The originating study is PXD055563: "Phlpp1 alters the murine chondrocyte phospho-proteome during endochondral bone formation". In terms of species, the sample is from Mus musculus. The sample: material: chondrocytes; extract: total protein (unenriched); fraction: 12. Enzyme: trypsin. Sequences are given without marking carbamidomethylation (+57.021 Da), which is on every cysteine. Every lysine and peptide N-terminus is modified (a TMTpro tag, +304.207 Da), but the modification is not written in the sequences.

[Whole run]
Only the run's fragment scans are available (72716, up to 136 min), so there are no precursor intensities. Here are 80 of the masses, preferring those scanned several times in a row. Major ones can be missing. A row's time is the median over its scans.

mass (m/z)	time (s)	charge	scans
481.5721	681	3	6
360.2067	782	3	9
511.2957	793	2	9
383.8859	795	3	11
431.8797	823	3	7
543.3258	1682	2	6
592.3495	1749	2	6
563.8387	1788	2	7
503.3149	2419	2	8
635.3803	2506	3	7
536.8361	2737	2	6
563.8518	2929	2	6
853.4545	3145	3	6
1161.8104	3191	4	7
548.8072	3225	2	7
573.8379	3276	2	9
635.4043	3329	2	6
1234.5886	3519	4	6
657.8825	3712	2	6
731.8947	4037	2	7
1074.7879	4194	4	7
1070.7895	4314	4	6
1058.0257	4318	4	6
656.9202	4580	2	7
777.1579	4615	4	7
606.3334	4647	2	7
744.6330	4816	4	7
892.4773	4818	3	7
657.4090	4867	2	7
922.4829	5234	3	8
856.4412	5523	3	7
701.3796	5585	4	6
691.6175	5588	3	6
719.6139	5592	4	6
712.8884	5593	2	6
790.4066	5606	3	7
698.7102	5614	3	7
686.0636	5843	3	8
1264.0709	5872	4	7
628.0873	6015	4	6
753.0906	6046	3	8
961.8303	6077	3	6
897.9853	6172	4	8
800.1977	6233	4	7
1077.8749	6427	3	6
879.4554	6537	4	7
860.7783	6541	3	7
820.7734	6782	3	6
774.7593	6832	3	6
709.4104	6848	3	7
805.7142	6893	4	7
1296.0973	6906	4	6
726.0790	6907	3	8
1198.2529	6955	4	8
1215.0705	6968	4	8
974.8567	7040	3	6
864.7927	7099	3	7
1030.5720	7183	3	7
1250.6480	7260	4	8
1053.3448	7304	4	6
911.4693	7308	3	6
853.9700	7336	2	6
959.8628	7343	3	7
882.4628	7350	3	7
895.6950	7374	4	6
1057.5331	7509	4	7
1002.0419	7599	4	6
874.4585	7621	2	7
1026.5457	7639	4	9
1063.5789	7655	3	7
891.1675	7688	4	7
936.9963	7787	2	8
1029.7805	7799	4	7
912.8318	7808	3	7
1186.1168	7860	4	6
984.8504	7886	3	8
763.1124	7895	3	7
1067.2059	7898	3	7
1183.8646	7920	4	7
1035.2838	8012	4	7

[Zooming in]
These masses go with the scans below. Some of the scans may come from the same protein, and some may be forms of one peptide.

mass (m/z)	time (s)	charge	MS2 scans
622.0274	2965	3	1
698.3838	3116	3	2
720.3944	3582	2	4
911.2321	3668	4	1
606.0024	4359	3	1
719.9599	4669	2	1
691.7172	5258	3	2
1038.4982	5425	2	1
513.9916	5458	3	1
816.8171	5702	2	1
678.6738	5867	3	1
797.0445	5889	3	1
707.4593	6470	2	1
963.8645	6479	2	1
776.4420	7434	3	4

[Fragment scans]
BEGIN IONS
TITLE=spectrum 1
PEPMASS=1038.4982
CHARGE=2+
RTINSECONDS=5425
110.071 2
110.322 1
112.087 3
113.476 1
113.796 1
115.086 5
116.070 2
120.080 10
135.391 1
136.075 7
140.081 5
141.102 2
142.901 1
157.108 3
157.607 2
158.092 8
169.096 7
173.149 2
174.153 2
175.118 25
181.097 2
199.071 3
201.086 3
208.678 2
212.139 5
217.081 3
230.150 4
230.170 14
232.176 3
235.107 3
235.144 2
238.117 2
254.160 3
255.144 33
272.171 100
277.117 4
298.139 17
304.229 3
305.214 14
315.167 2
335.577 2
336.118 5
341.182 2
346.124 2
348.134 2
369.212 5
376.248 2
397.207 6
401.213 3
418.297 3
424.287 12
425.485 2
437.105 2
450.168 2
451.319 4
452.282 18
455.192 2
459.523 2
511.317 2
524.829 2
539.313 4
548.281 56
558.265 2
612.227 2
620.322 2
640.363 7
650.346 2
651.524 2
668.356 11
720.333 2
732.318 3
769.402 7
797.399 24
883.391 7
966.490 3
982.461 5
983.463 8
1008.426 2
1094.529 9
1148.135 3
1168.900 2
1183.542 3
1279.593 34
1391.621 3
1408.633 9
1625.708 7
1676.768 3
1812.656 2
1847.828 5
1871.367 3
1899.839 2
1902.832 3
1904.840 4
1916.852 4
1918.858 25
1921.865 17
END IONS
Proposed peptide: FSEEPAEVYGDFEPR
Match confidence: 99%
Matched peaks: 272.171 is y2, 548.281 is y4, 1279.593 is y11, 255.144 is y2-NH3, 175.118 is y1, 797.399 is b4, 452.282 is b1, 298.139 is internal EPA, 305.214 is whole tag, 424.287 is a1, 668.356 is b3, 120.080 is Imm-F, 1408.633 is y12, 1094.529 is b7, 158.092 is y1-NH3, 769.402 is a4, 169.096 is internal PA, 136.075 is Imm-Y, 640.363 is a3, 883.391 is y7, 397.207 is internal PAEV, 982.461 is y8, 336.118 is internal YGD, 277.117 is internal FE, 539.313 is b2, 217.081 is internal SE, 254.160 is y2-H2O, 401.213 is y3, 157.108 is y1-H2O, 199.071 is internal SE-H2O, 201.086 is internal AE, 112.087 is Imm-R-NH3, 650.346 is b3-H2O, 346.124 is internal SEE, 720.333 is y6, 141.102 is internal PA-CO, 511.317 is a2

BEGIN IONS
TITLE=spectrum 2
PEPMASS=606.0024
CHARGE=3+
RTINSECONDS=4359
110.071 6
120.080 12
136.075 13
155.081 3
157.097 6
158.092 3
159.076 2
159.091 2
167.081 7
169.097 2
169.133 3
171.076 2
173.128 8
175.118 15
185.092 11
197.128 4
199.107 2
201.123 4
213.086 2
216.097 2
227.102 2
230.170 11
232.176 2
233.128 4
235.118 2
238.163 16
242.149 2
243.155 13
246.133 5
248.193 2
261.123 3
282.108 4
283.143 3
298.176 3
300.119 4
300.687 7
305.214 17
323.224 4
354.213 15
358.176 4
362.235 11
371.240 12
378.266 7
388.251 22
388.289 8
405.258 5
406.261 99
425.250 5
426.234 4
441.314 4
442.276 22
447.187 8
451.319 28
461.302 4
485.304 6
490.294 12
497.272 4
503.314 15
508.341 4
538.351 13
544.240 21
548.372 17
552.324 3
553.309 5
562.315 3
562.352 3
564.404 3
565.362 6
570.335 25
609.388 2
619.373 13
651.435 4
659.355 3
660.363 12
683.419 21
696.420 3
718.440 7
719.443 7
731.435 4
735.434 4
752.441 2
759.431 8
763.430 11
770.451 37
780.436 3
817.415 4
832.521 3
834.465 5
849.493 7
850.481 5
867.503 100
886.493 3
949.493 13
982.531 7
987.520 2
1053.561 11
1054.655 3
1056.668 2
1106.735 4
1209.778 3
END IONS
Proposed peptide: TPPYADPSLQAPVR
Match confidence: 99%
Matched peaks: 867.503 is y8, 406.261 is b1, 770.451 is y7, 570.335 is y5, 442.276 is y4, 544.240 is internal PPYAD, 683.419 is y6, 305.214 is whole tag, 354.213 is y3-NH3, 503.314 is b2, 175.118 is y1, 949.493 is b6, 136.075 is Imm-Y, 371.240 is y3, 763.430 is b4, 185.092 is internal PS, 1053.561 is y10, 173.128 is internal SL-CO, 447.187 is internal PYAD, 982.531 is y9, 167.081 is internal PS-H2O, 378.266 is a1, 849.493 is y8-H2O, 157.097 is internal PS-CO, 485.304 is b2-H2O, 425.250 is y4-NH3, 553.309 is y5-NH3, 834.465 is b5, 850.481 is y8-NH3, 426.234 is internal PSLQ, 358.176 is internal PPY, 201.123 is internal SL, 282.108 is internal DPS-H2O, 300.119 is internal DPS, 197.128 is internal PV, 497.272 is internal PSLQA, 735.434 is a4, 233.128 is internal PY-CO, 261.123 is internal PY, 169.133 is internal PV-CO, 158.092 is y1-NH3, 298.176 is internal PSL, 752.441 is y7-H2O, 242.149 is internal LQ, 169.097 is internal AP, 213.086 is internal DP

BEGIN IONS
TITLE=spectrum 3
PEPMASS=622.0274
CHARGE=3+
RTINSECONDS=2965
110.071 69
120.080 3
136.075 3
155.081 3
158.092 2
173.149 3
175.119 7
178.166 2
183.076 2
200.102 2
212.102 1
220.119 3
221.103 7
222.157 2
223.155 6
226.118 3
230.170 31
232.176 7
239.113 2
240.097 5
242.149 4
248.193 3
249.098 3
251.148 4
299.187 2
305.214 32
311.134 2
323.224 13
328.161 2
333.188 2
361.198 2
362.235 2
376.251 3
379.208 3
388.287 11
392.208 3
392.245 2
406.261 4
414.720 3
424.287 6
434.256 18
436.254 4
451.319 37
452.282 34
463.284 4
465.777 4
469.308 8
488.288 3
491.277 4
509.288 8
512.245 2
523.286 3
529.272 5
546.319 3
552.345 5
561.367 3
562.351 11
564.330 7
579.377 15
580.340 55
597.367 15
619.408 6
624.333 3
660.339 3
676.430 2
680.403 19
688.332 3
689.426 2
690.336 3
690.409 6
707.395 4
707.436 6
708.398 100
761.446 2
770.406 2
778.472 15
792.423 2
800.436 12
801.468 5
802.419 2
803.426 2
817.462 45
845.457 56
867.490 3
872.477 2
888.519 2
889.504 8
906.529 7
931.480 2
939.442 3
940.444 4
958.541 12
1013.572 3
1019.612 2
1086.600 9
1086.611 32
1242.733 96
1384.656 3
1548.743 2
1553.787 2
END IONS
Proposed peptide: FQQHIQAQQK
Match confidence: 99%
Matched peaks: 708.398 is b3, 110.071 is Imm-H, 845.457 is b4, 580.340 is b2, 817.462 is a4, 451.319 is y1, 452.282 is b1, 305.214 is whole tag, 680.403 is a3, 778.472 is y4, 579.377 is y2, 958.541 is b5, 562.351 is y2-NH3, 1086.600 is b6, 889.504 is y5-NH3, 906.529 is y5, 690.409 is y3-NH3, 223.155 is internal HI-CO, 424.287 is a1, 707.436 is y3, 552.345 is a2, 242.149 is internal IQ, 251.148 is internal HI, 414.720 is b4-NH3++, 120.080 is Imm-F, 561.367 is y2-H2O, 379.208 is internal QHI, 689.426 is y3-H2O, 1019.612 is y6, 200.102 is internal QA, 328.161 is internal QAQ, 761.446 is y4-NH3

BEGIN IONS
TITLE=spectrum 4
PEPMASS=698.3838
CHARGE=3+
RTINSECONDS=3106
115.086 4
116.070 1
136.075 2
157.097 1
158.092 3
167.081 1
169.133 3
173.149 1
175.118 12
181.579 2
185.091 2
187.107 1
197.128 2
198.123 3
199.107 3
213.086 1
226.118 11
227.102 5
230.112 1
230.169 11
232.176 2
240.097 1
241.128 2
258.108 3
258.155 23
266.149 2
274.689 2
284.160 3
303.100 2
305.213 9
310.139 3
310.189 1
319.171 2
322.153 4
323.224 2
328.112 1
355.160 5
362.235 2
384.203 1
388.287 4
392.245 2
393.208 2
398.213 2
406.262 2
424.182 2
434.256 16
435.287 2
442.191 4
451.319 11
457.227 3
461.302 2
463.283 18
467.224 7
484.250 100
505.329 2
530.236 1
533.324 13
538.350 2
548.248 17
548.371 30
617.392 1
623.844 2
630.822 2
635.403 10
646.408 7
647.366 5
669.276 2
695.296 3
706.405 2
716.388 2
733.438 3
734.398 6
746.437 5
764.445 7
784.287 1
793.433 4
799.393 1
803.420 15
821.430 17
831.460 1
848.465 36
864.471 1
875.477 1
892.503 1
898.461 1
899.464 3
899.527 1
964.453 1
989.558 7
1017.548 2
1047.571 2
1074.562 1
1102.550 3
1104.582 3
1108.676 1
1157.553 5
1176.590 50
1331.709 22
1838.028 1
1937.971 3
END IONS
Proposed peptide: GTPSSSPVSPQESPK
Match confidence: 99%
Matched peaks: 548.371 is y2, 463.283 is b2, 821.430 is b6, 803.420 is b6-H2O, 451.319 is y1, 635.403 is y3, 305.213 is whole tag, 989.558 is y6, 764.445 is y4, 734.398 is b5, 746.437 is y4-H2O, 355.160 is internal PQE, 647.366 is b4, 793.433 is a6, 442.191 is internal SPQE, 1104.582 is b9, 284.160 is internal SPV, 1017.548 is b8, 362.235 is b1, 274.689 is y2++, 716.388 is b5-H2O, 435.287 is a2, 266.149 is internal SPV-H2O, 706.405 is a5, 617.392 is y3-H2O, 875.477 is y5-NH3, 892.503 is y5

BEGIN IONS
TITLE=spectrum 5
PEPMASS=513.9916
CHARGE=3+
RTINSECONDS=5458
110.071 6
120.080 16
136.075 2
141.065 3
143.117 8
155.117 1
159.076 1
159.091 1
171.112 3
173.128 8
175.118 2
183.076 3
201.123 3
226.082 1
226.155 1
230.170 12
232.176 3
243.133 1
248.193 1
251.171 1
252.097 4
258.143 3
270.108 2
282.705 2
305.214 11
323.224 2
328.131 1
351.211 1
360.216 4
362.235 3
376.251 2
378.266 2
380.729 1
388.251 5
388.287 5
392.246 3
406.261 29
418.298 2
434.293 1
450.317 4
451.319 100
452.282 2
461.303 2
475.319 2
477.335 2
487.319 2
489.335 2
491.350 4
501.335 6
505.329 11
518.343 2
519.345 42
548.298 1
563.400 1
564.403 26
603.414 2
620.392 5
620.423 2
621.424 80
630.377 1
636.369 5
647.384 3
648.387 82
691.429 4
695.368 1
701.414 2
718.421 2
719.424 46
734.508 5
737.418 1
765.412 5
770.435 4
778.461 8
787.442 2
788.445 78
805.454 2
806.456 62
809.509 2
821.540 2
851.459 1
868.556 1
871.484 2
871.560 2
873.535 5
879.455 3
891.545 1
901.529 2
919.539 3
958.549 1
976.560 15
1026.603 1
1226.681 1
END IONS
Proposed peptide: TLEASLGLK
Match confidence: 99%
Matched peaks: 451.319 is y1, 648.387 is b3, 621.424 is y3, 788.445 is b5-H2O, 806.456 is b5, 719.424 is b4, 519.345 is b2, 406.261 is b1, 564.403 is y2, 976.560 is b7, 305.214 is whole tag, 778.461 is a5, 143.117 is internal LG-CO, 173.128 is internal SL-CO, 501.335 is b2-H2O, 734.508 is y4, 620.392 is a3, 491.350 is a2, 691.429 is a4, 201.123 is internal SL, 141.065 is internal AS-H2O, 919.539 is b6, 258.143 is internal SLG, 171.112 is internal LG, 901.529 is b6-H2O, 282.705 is y2++, 603.414 is y3-H2O, 821.540 is y5, 378.266 is a1, 701.414 is b4-H2O, 159.076 is internal AS, 243.133 is internal LE, 630.377 is b3-H2O, 891.545 is a6, 958.549 is b7-H2O, 434.293 is y1-NH3

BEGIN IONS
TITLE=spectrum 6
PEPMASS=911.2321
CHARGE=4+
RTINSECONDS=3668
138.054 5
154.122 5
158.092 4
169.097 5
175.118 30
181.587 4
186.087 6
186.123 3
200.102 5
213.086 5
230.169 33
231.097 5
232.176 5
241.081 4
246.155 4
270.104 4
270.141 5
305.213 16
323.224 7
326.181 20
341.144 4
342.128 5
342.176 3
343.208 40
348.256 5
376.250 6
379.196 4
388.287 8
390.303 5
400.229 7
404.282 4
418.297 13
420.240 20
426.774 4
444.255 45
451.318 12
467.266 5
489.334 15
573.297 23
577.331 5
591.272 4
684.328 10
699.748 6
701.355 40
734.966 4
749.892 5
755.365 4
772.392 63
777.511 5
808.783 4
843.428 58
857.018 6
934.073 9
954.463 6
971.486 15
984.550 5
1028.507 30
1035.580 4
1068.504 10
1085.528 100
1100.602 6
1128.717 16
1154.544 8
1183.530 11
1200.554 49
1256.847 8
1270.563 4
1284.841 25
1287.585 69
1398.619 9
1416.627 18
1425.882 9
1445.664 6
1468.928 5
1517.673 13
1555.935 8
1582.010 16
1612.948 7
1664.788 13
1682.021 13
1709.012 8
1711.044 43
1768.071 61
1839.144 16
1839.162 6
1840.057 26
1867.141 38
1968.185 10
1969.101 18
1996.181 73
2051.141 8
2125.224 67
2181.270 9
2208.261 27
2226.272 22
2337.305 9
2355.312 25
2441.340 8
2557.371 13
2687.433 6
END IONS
Proposed peptide: DKKPSLEGVEETESN[Deamidated]GGQAAQETPAR
Match confidence: 99%
Matched peaks: 1085.528 is y11, 1996.181 is b10, 1287.585 is y13, 2125.224 is b11, 772.392 is y7, 1768.071 is b8, 843.428 is y8, 1200.554 is y12, 444.255 is y4, 1711.044 is b7, 343.208 is y3, 701.355 is y6, 1867.141 is b9, 1028.507 is y10, 175.118 is y1, 2208.261 is b12-H2O, 1284.841 is b3, 2355.312 is b13, 573.297 is y5, 2226.272 is b12, 326.181 is y3-NH3, 420.240 is b1, 1416.627 is y14, 305.213 is whole tag, 1839.144 is a9, 1582.010 is b6, 971.486 is y9, 1517.673 is y15, 2557.371 is b15, 1183.530 is y12-NH3, 684.328 is y6-NH3, 1968.185 is a10, 1068.504 is y11-NH3, 934.073 is b9++, 2337.305 is b13-H2O, 1398.619 is y14-H2O, 1256.847 is a3, 186.087 is internal GQ, 954.463 is y9-NH3, 169.097 is internal PA, 1468.928 is b5, 231.097 is internal ET, 200.102 is internal QA, 213.086 is internal ET-H2O, 246.155 is y2, 1270.563 is y13-NH3, 426.774 is b2++, 158.092 is y1-NH3, 734.966 is b5++, 755.365 is y7-NH3, 342.176 is y6-H2O++

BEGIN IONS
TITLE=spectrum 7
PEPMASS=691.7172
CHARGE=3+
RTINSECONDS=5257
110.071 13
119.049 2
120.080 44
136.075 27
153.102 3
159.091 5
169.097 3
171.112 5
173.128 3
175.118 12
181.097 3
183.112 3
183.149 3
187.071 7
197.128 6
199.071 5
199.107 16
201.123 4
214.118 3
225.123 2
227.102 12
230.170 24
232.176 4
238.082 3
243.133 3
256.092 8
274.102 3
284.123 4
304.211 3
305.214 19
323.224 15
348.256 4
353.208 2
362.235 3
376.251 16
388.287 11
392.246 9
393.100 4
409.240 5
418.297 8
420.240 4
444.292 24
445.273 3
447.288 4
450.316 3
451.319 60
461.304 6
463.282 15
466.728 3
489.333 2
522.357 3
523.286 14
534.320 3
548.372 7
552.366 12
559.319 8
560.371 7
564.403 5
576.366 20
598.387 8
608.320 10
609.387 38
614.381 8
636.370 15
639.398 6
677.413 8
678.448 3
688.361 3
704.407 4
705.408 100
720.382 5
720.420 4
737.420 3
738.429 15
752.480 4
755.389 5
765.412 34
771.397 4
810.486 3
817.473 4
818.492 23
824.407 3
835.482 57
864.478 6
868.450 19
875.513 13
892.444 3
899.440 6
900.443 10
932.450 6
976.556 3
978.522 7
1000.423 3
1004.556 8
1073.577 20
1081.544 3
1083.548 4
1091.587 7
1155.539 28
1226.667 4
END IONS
Proposed peptide: ASLEIGESFPEGTK
Match confidence: 99%
Matched peaks: 705.408 is b4, 451.319 is y1, 835.482 is y5, 120.080 is Imm-F, 609.387 is y3, 818.492 is b5, 1073.577 is b8-H2O, 576.366 is b3, 305.214 is whole tag, 199.107 is internal PE-CO, 376.251 is b1, 738.429 is y4, 463.282 is b2, 875.513 is b6, 552.366 is y2, 227.102 is internal PE, 1004.556 is b7, 256.092 is internal GES-H2O, 677.413 is a4, 1091.587 is b8, 187.071 is internal GE, 548.372 is a3, 409.240 is y5-H2O++, 171.112 is internal IG, 284.123 is internal PEG, 817.473 is y5-H2O, 720.420 is y4-H2O, 348.256 is a1, 201.123 is internal SL, 274.102 is internal GES, 243.133 is internal LE, 183.112 is internal SL-H2O, 445.273 is b2-H2O, 173.128 is internal SL-CO, 976.556 is a7, 225.123 is internal LE-H2O

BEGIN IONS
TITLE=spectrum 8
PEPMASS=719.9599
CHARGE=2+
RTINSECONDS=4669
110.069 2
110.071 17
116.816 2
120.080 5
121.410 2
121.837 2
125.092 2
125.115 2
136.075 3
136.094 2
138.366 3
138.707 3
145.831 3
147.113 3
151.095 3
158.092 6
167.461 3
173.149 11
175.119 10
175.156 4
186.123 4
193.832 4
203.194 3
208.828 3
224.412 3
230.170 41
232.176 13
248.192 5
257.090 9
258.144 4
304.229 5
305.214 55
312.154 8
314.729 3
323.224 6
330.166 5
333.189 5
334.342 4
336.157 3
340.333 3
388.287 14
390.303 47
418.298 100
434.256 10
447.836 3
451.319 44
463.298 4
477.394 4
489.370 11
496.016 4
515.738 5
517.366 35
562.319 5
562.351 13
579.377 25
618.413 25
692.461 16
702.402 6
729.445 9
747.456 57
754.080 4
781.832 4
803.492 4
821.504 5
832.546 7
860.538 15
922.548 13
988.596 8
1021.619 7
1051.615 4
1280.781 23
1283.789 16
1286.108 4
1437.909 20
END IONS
Proposed peptide: LVTEIQK
Match confidence: 99%
Matched peaks: 418.298 is b1, 747.456 is b4, 305.214 is whole tag, 390.303 is a1, 451.319 is y1, 517.366 is b2, 618.413 is b3, 579.377 is y2, 692.461 is y3, 860.538 is b5, 922.548 is y5, 562.351 is y2-NH3, 489.370 is a2, 729.445 is b4-H2O, 312.154 is internal VTE-H2O, 988.596 is b6, 1021.619 is y6, 832.546 is a5, 821.504 is y4, 330.166 is internal VTE, 803.492 is y4-H2O

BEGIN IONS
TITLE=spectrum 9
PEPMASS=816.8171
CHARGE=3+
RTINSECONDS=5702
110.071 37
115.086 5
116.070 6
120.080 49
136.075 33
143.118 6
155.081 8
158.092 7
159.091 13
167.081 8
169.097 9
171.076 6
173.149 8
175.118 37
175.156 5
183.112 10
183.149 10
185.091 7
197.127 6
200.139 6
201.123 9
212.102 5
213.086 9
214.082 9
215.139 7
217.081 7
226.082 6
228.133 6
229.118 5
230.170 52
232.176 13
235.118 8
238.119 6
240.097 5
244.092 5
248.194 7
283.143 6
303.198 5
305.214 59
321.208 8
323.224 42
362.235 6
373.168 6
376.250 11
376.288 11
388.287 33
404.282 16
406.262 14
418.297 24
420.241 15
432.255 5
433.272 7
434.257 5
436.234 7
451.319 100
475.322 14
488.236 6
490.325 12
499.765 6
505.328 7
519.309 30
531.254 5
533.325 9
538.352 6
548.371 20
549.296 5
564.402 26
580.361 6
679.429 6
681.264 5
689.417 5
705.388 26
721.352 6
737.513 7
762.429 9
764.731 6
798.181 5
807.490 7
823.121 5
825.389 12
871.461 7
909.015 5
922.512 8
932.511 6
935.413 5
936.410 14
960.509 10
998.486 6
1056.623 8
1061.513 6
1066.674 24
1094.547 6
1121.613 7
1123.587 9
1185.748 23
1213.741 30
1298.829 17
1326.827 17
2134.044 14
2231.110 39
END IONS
Proposed peptide: KLESFLAQDQDLK via the M+1 peak
Match confidence: 99%
Matched peaks: 451.319 is y1, 305.214 is whole tag, 120.080 is Imm-F, 1213.741 is b5, 564.402 is y2, 1066.674 is b4, 1185.748 is a5, 1326.827 is b6, 1298.829 is a6, 490.325 is b3++, 922.512 is y5, 807.490 is y4, 737.513 is b1, 1121.613 is y7, 679.429 is y3

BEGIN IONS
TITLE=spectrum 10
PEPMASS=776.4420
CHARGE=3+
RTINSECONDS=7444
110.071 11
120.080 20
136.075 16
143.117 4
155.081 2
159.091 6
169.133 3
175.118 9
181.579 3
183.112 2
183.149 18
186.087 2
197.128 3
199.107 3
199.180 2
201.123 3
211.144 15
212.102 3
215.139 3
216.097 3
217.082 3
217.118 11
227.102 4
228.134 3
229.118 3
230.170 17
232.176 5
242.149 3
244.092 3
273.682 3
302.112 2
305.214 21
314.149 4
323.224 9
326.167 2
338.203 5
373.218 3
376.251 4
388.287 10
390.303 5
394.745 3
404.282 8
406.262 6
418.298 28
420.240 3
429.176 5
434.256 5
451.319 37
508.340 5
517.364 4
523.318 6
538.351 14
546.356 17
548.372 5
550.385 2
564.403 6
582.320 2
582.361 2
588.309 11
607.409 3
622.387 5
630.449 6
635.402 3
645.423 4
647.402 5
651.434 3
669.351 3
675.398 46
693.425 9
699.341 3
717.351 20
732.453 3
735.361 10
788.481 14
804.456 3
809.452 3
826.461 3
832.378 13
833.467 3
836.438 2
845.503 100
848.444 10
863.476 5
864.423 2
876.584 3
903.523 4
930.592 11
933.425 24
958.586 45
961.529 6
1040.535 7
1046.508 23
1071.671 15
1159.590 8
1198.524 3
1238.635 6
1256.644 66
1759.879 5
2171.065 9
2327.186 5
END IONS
Proposed peptide: LQELGLLPLLTDEGSARPT
Match confidence: 99%
Matched peaks: 845.503 is b5, 1256.644 is y12, 675.398 is b3, 958.586 is b6, 418.298 is b1, 933.425 is y9, 1046.508 is y10, 305.214 is whole tag, 717.351 is y7, 183.149 is internal LP-CO, 546.356 is b2, 211.144 is internal LP, 1071.671 is b7, 788.481 is b4, 832.378 is y8, 930.592 is a6, 588.309 is y6, 217.118 is y2, 1159.590 is y11, 1238.635 is y12-H2O, 647.402 is a3, 390.303 is a1, 699.341 is y7-H2O, 373.218 is y3, 216.097 is internal GSA, 199.107 is y2-H2O, 217.082 is internal TD, 215.139 is internal LT, 197.128 is internal LT-H2O

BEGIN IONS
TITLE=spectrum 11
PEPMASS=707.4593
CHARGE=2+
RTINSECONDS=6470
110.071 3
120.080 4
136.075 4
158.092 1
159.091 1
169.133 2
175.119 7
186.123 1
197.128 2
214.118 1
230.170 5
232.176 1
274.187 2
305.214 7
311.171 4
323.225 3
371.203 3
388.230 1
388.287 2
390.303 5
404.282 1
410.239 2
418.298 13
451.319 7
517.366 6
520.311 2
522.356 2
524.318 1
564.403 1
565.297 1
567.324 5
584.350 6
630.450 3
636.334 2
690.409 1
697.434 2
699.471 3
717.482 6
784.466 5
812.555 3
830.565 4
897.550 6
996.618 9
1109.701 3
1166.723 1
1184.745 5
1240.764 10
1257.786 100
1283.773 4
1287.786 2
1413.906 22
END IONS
Proposed peptide: LVLSLPVNVR
Match confidence: 99%
Matched peaks: 1413.906 is p, 418.298 is b1, 996.618 is y9, 305.214 is whole tag, 175.119 is y1, 897.550 is y8, 517.366 is b2, 584.350 is y5, 717.482 is b4, 390.303 is a1, 784.466 is y7, 567.324 is y5-NH3, 830.565 is b5, 311.171 is internal PVN, 812.555 is b5-H2O, 699.471 is b4-H2O, 630.450 is b3, 371.203 is y3-NH3, 410.239 is internal PVNV, 697.434 is y6, 274.187 is y2, 388.230 is y3, 158.092 is y1-NH3

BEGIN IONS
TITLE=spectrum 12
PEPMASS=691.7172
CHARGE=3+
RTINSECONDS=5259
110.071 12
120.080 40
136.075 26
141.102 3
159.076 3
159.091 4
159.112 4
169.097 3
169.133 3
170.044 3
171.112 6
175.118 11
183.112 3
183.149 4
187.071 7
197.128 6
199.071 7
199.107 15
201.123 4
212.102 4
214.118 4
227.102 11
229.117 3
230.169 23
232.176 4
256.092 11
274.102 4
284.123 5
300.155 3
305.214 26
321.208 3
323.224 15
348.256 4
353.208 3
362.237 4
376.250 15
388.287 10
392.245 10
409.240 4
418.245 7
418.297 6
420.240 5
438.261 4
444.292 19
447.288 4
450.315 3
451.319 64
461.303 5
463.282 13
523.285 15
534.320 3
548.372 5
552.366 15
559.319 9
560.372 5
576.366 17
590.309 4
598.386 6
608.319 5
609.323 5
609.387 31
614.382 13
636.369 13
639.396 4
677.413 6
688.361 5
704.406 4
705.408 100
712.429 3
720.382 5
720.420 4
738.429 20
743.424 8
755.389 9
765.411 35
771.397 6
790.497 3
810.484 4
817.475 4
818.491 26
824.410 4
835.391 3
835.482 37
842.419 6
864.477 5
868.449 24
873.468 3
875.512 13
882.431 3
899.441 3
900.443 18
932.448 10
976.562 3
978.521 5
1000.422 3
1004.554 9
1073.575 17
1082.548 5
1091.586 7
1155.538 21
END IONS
The same precursor as scan 7 and at about the same time. The peaks in common include that scan's b6, b7, b8, y1, y2, y3, y4 and y5.
Proposed peptide: ASLEIGESFPEGTK
Match confidence: 99%
Matched peaks: 705.408 is b4, 451.319 is y1, 120.080 is Imm-F, 835.482 is y5, 609.387 is y3, 305.214 is whole tag, 818.491 is b5, 738.429 is y4, 576.366 is b3, 1073.575 is b8-H2O, 376.250 is b1, 199.107 is internal PE-CO, 552.366 is y2, 463.282 is b2, 875.512 is b6, 227.102 is internal PE, 256.092 is internal GES-H2O, 1004.554 is b7, 1091.586 is b8, 187.071 is internal GE, 418.245 is y5++, 171.112 is internal IG, 677.413 is a4, 548.372 is a3, 284.123 is internal PEG, 201.123 is internal SL, 348.256 is a1, 817.475 is y5-H2O, 720.420 is y4-H2O, 409.240 is y5-H2O++, 274.102 is internal GES, 790.497 is a5, 976.562 is a7, 183.112 is internal SL-H2O, 300.155 is internal EIG, 159.076 is internal GT
Apparently also in the isolation window: DTSFSGLSVEEYK/3 at m/z 690.70, with 608.319 is b3, 614.382 is y2, 743.424 is y3, 755.389 is b4, 842.419 is b5, 899.441 is b6

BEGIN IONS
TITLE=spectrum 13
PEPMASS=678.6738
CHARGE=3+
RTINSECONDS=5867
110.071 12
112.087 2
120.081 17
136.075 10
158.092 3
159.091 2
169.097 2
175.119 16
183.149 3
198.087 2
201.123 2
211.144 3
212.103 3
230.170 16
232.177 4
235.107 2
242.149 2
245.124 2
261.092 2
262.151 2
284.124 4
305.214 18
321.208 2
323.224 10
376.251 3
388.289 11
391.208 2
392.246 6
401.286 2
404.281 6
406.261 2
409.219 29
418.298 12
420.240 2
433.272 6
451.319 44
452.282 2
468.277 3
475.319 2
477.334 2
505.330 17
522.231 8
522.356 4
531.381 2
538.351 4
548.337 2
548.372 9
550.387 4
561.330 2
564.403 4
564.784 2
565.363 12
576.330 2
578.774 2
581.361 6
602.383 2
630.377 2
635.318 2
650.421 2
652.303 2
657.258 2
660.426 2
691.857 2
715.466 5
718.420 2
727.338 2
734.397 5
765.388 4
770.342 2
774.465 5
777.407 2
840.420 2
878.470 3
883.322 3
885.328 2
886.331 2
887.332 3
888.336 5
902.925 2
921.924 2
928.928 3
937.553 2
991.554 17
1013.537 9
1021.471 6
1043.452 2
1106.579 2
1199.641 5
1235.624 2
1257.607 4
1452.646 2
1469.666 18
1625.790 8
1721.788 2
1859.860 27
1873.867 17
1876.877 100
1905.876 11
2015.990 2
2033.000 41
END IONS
Proposed peptide: QQSEEDLLLQDFSR plus a sodium ion in place of a proton (+21.982 Da), site not determined
Match confidence: 90%
Matched peaks: 409.219 is y3, 305.214 is whole tag, 120.081 is Imm-F, 991.554 is y8, 175.119 is y1, 1625.790 is b11, 433.272 is b1, 765.388 is y6, 1257.607 is y10, 878.470 is y7, 158.092 is y1-NH3, 1106.579 is y9, 245.124 is y2-NH3, 777.407 is b4, 561.330 is b2, 652.303 is y5, 1043.452 is b6, 262.151 is y2, 112.087 is Imm-R-NH3, 391.208 is y3-H2O

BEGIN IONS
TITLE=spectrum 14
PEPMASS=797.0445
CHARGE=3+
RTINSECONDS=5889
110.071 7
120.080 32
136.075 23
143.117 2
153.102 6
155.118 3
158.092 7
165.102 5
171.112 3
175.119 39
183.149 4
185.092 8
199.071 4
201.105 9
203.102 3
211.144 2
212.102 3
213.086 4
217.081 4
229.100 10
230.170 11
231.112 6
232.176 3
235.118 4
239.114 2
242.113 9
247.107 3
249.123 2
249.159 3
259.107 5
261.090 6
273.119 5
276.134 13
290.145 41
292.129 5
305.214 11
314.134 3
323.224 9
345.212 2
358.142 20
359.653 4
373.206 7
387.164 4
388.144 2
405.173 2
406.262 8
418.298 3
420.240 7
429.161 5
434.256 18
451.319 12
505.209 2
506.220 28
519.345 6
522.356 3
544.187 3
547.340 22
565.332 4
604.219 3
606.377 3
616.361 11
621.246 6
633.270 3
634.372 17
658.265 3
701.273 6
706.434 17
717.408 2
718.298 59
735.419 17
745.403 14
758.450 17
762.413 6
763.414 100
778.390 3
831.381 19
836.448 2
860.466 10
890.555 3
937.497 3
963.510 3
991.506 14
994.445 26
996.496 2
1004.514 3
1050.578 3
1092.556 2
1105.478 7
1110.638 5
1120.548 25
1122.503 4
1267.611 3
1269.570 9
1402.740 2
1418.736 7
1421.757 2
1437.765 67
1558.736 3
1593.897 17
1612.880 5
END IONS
Proposed peptide: ELSEPMEFQYLPDTDDR
Match confidence: 99%
Matched peaks: 763.414 is b4, 718.298 is y6, 290.145 is y2, 175.119 is y1, 120.080 is Imm-F, 506.220 is y4, 994.445 is y8, 1120.548 is b7, 136.075 is Imm-Y, 547.340 is b2, 358.142 is internal EPM, 831.381 is y7, 434.256 is b1, 735.419 is a4, 634.372 is b3, 991.506 is b6, 745.403 is b4-H2O, 276.134 is internal FQ, 305.214 is whole tag, 616.361 is b3-H2O, 229.100 is internal PM, 860.466 is b5, 201.105 is internal PM-CO, 1269.570 is y10, 406.262 is a1, 185.092 is internal PD-CO, 1105.478 is y9-NH3, 158.092 is y1-NH3, 701.273 is y6-NH3, 519.345 is a2, 261.090 is internal ME, 621.246 is y5, 292.129 is internal QY, 273.119 is y2-NH3, 429.161 is internal PDTD, 183.149 is internal LP-CO, 213.086 is internal PD, 199.071 is internal SE-H2O, 1122.503 is y9, 387.164 is y3-H2O, 359.653 is y6++, 217.081 is internal SE, 963.510 is a6, 1558.736 is b10, 606.377 is a3, 604.219 is y5-NH3, 314.134 is internal SEP, 633.270 is internal PMEFQ, 1267.611 is b8, 544.187 is internal PDTDD, 505.209 is internal PMEF, 388.144 is y3-NH3, 405.173 is y3, 211.144 is internal LP, 1092.556 is a7

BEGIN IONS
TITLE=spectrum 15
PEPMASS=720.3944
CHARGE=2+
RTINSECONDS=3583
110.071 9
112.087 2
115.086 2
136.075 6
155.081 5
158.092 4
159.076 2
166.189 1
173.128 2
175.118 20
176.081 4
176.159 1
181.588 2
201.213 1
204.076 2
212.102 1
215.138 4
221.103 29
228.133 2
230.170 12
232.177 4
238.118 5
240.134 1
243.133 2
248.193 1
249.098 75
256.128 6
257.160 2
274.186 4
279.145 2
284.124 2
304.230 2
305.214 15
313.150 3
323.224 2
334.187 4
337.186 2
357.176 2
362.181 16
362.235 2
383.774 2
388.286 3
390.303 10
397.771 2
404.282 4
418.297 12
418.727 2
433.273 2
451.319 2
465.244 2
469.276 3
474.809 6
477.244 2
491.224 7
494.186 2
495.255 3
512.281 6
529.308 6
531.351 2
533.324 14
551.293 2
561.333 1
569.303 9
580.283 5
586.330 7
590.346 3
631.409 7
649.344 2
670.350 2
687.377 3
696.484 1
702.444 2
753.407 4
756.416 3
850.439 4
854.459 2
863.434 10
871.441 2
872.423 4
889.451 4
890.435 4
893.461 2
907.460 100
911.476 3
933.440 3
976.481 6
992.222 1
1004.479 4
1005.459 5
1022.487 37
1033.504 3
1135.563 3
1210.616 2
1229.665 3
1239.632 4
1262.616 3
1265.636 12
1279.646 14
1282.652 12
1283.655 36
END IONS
Proposed peptide: IN[Deamidated]GYTGPGTVR
Match confidence: 99%
Matched peaks: 907.460 is y9, 1022.487 is y10, 175.118 is y1, 305.214 is whole tag, 533.324 is b2, 418.297 is b1, 390.303 is a1, 569.303 is y6-NH3, 586.330 is y6, 136.075 is Imm-Y, 529.308 is y5, 256.128 is internal TGP, 512.281 is y5-NH3, 238.118 is internal TGP-H2O, 1005.459 is y10-NH3, 155.081 is internal GP, 890.435 is y9-NH3, 158.092 is y1-NH3, 1004.479 is y10-H2O, 753.407 is b4, 274.186 is y2, 850.439 is y8, 889.451 is y9-H2O, 911.476 is b6, 313.150 is internal TGPG, 687.377 is y7, 590.346 is b3, 257.160 is y2-NH3, 670.350 is y7-NH3, 854.459 is b5, 159.076 is internal TG, 893.461 is b6-H2O, 112.087 is Imm-R-NH3, 212.102 is internal GPG

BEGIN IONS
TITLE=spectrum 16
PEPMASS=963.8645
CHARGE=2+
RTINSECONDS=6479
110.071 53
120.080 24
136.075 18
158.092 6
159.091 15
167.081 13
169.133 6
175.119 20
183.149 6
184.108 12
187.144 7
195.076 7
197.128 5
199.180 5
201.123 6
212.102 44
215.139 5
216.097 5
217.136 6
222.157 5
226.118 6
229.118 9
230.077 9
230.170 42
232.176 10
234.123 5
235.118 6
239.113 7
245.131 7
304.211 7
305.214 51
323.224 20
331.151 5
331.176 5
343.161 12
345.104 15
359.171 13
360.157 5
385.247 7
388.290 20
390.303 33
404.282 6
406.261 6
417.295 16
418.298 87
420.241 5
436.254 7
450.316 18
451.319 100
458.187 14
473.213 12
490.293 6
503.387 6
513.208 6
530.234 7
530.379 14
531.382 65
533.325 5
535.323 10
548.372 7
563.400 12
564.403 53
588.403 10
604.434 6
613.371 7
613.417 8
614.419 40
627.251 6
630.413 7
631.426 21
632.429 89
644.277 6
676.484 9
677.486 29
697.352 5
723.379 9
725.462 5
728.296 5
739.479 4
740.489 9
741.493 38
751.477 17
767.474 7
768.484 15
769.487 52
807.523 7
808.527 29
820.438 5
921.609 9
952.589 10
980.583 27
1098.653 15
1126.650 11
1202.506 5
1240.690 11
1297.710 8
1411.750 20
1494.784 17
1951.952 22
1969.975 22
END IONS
Proposed peptide: unassigned
Several fragments fit a peptide of similar m/z: IITHPNFNGNTLDNDIMLIK/3 at m/z 964.54, with 451.319 is y1, 531.382 is b2, 564.403 is y2, 632.429 is b3, 677.486 is y3, 769.487 is b4, 808.527 is y4, 921.609 is y5, 980.583 is b6

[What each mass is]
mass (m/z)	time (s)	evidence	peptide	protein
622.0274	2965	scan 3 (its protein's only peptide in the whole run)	FQQHIQAQQK	Taok1 (rests on one peptide)
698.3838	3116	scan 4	GTPSSSPVSPQESPK	Sorbs1
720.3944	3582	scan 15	IN[Deamidated]GYTGPGTVR	Rela
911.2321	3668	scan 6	DKKPSLEGVEETESN[Deamidated]GGQAAQETPAR	Myo9b
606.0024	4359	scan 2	TPPYADPSLQAPVR	Rela
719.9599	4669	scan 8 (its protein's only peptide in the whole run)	LVTEIQK	Ddx10 (rests on one peptide)
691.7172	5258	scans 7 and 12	ASLEIGESFPEGTK	Myo9b
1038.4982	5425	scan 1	FSEEPAEVYGDFEPR	Tor1aip1
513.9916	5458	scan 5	TLEASLGLK	Tor1aip1
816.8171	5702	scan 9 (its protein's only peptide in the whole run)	KLESFLAQDQDLK via the M+1 peak	Ddx10 (rests on one peptide)
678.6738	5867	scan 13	QQSEEDLLLQDFSR, carrying a sodium ion in place of a proton (+21.982 Da) at an undetermined site	Ssr3
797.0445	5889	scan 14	ELSEPMEFQYLPDTDDR	Rela
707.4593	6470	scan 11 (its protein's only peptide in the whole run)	LVLSLPVNVR	Moxd1 (rests on one peptide)
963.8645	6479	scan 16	unlabelled	-
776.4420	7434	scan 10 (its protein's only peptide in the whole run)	LQELGLLPLLTDEGSARPT	Smug1 (rests on one peptide)

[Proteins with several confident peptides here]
- Scans 1 and 5: 2 peptides of Torsin-1A-interacting protein 1 (Tor1aip1, Q921T2). These scans cover residues 59-73 and 530-538 of its 595 residues.
- Scans 2, 14 and 15: 3 peptides of Transcription factor p65 (Rela, Q04207). These scans cover residues 63-73, 254-267 and 279-295 of its 549 residues.
- Scans 6, 7 and 12: 2 peptides of Unconventional myosin-IXb (Myo9b, Q9QY06). These scans cover residues 1174-1187 and 1392-1417 of its 2114 residues.
- Scans 8 and 9: 2 peptides of Probable ATP-dependent RNA helicase DDX10 (Ddx10, Q80Y44). These scans cover residues 91-97 and 454-466 of its 875 residues.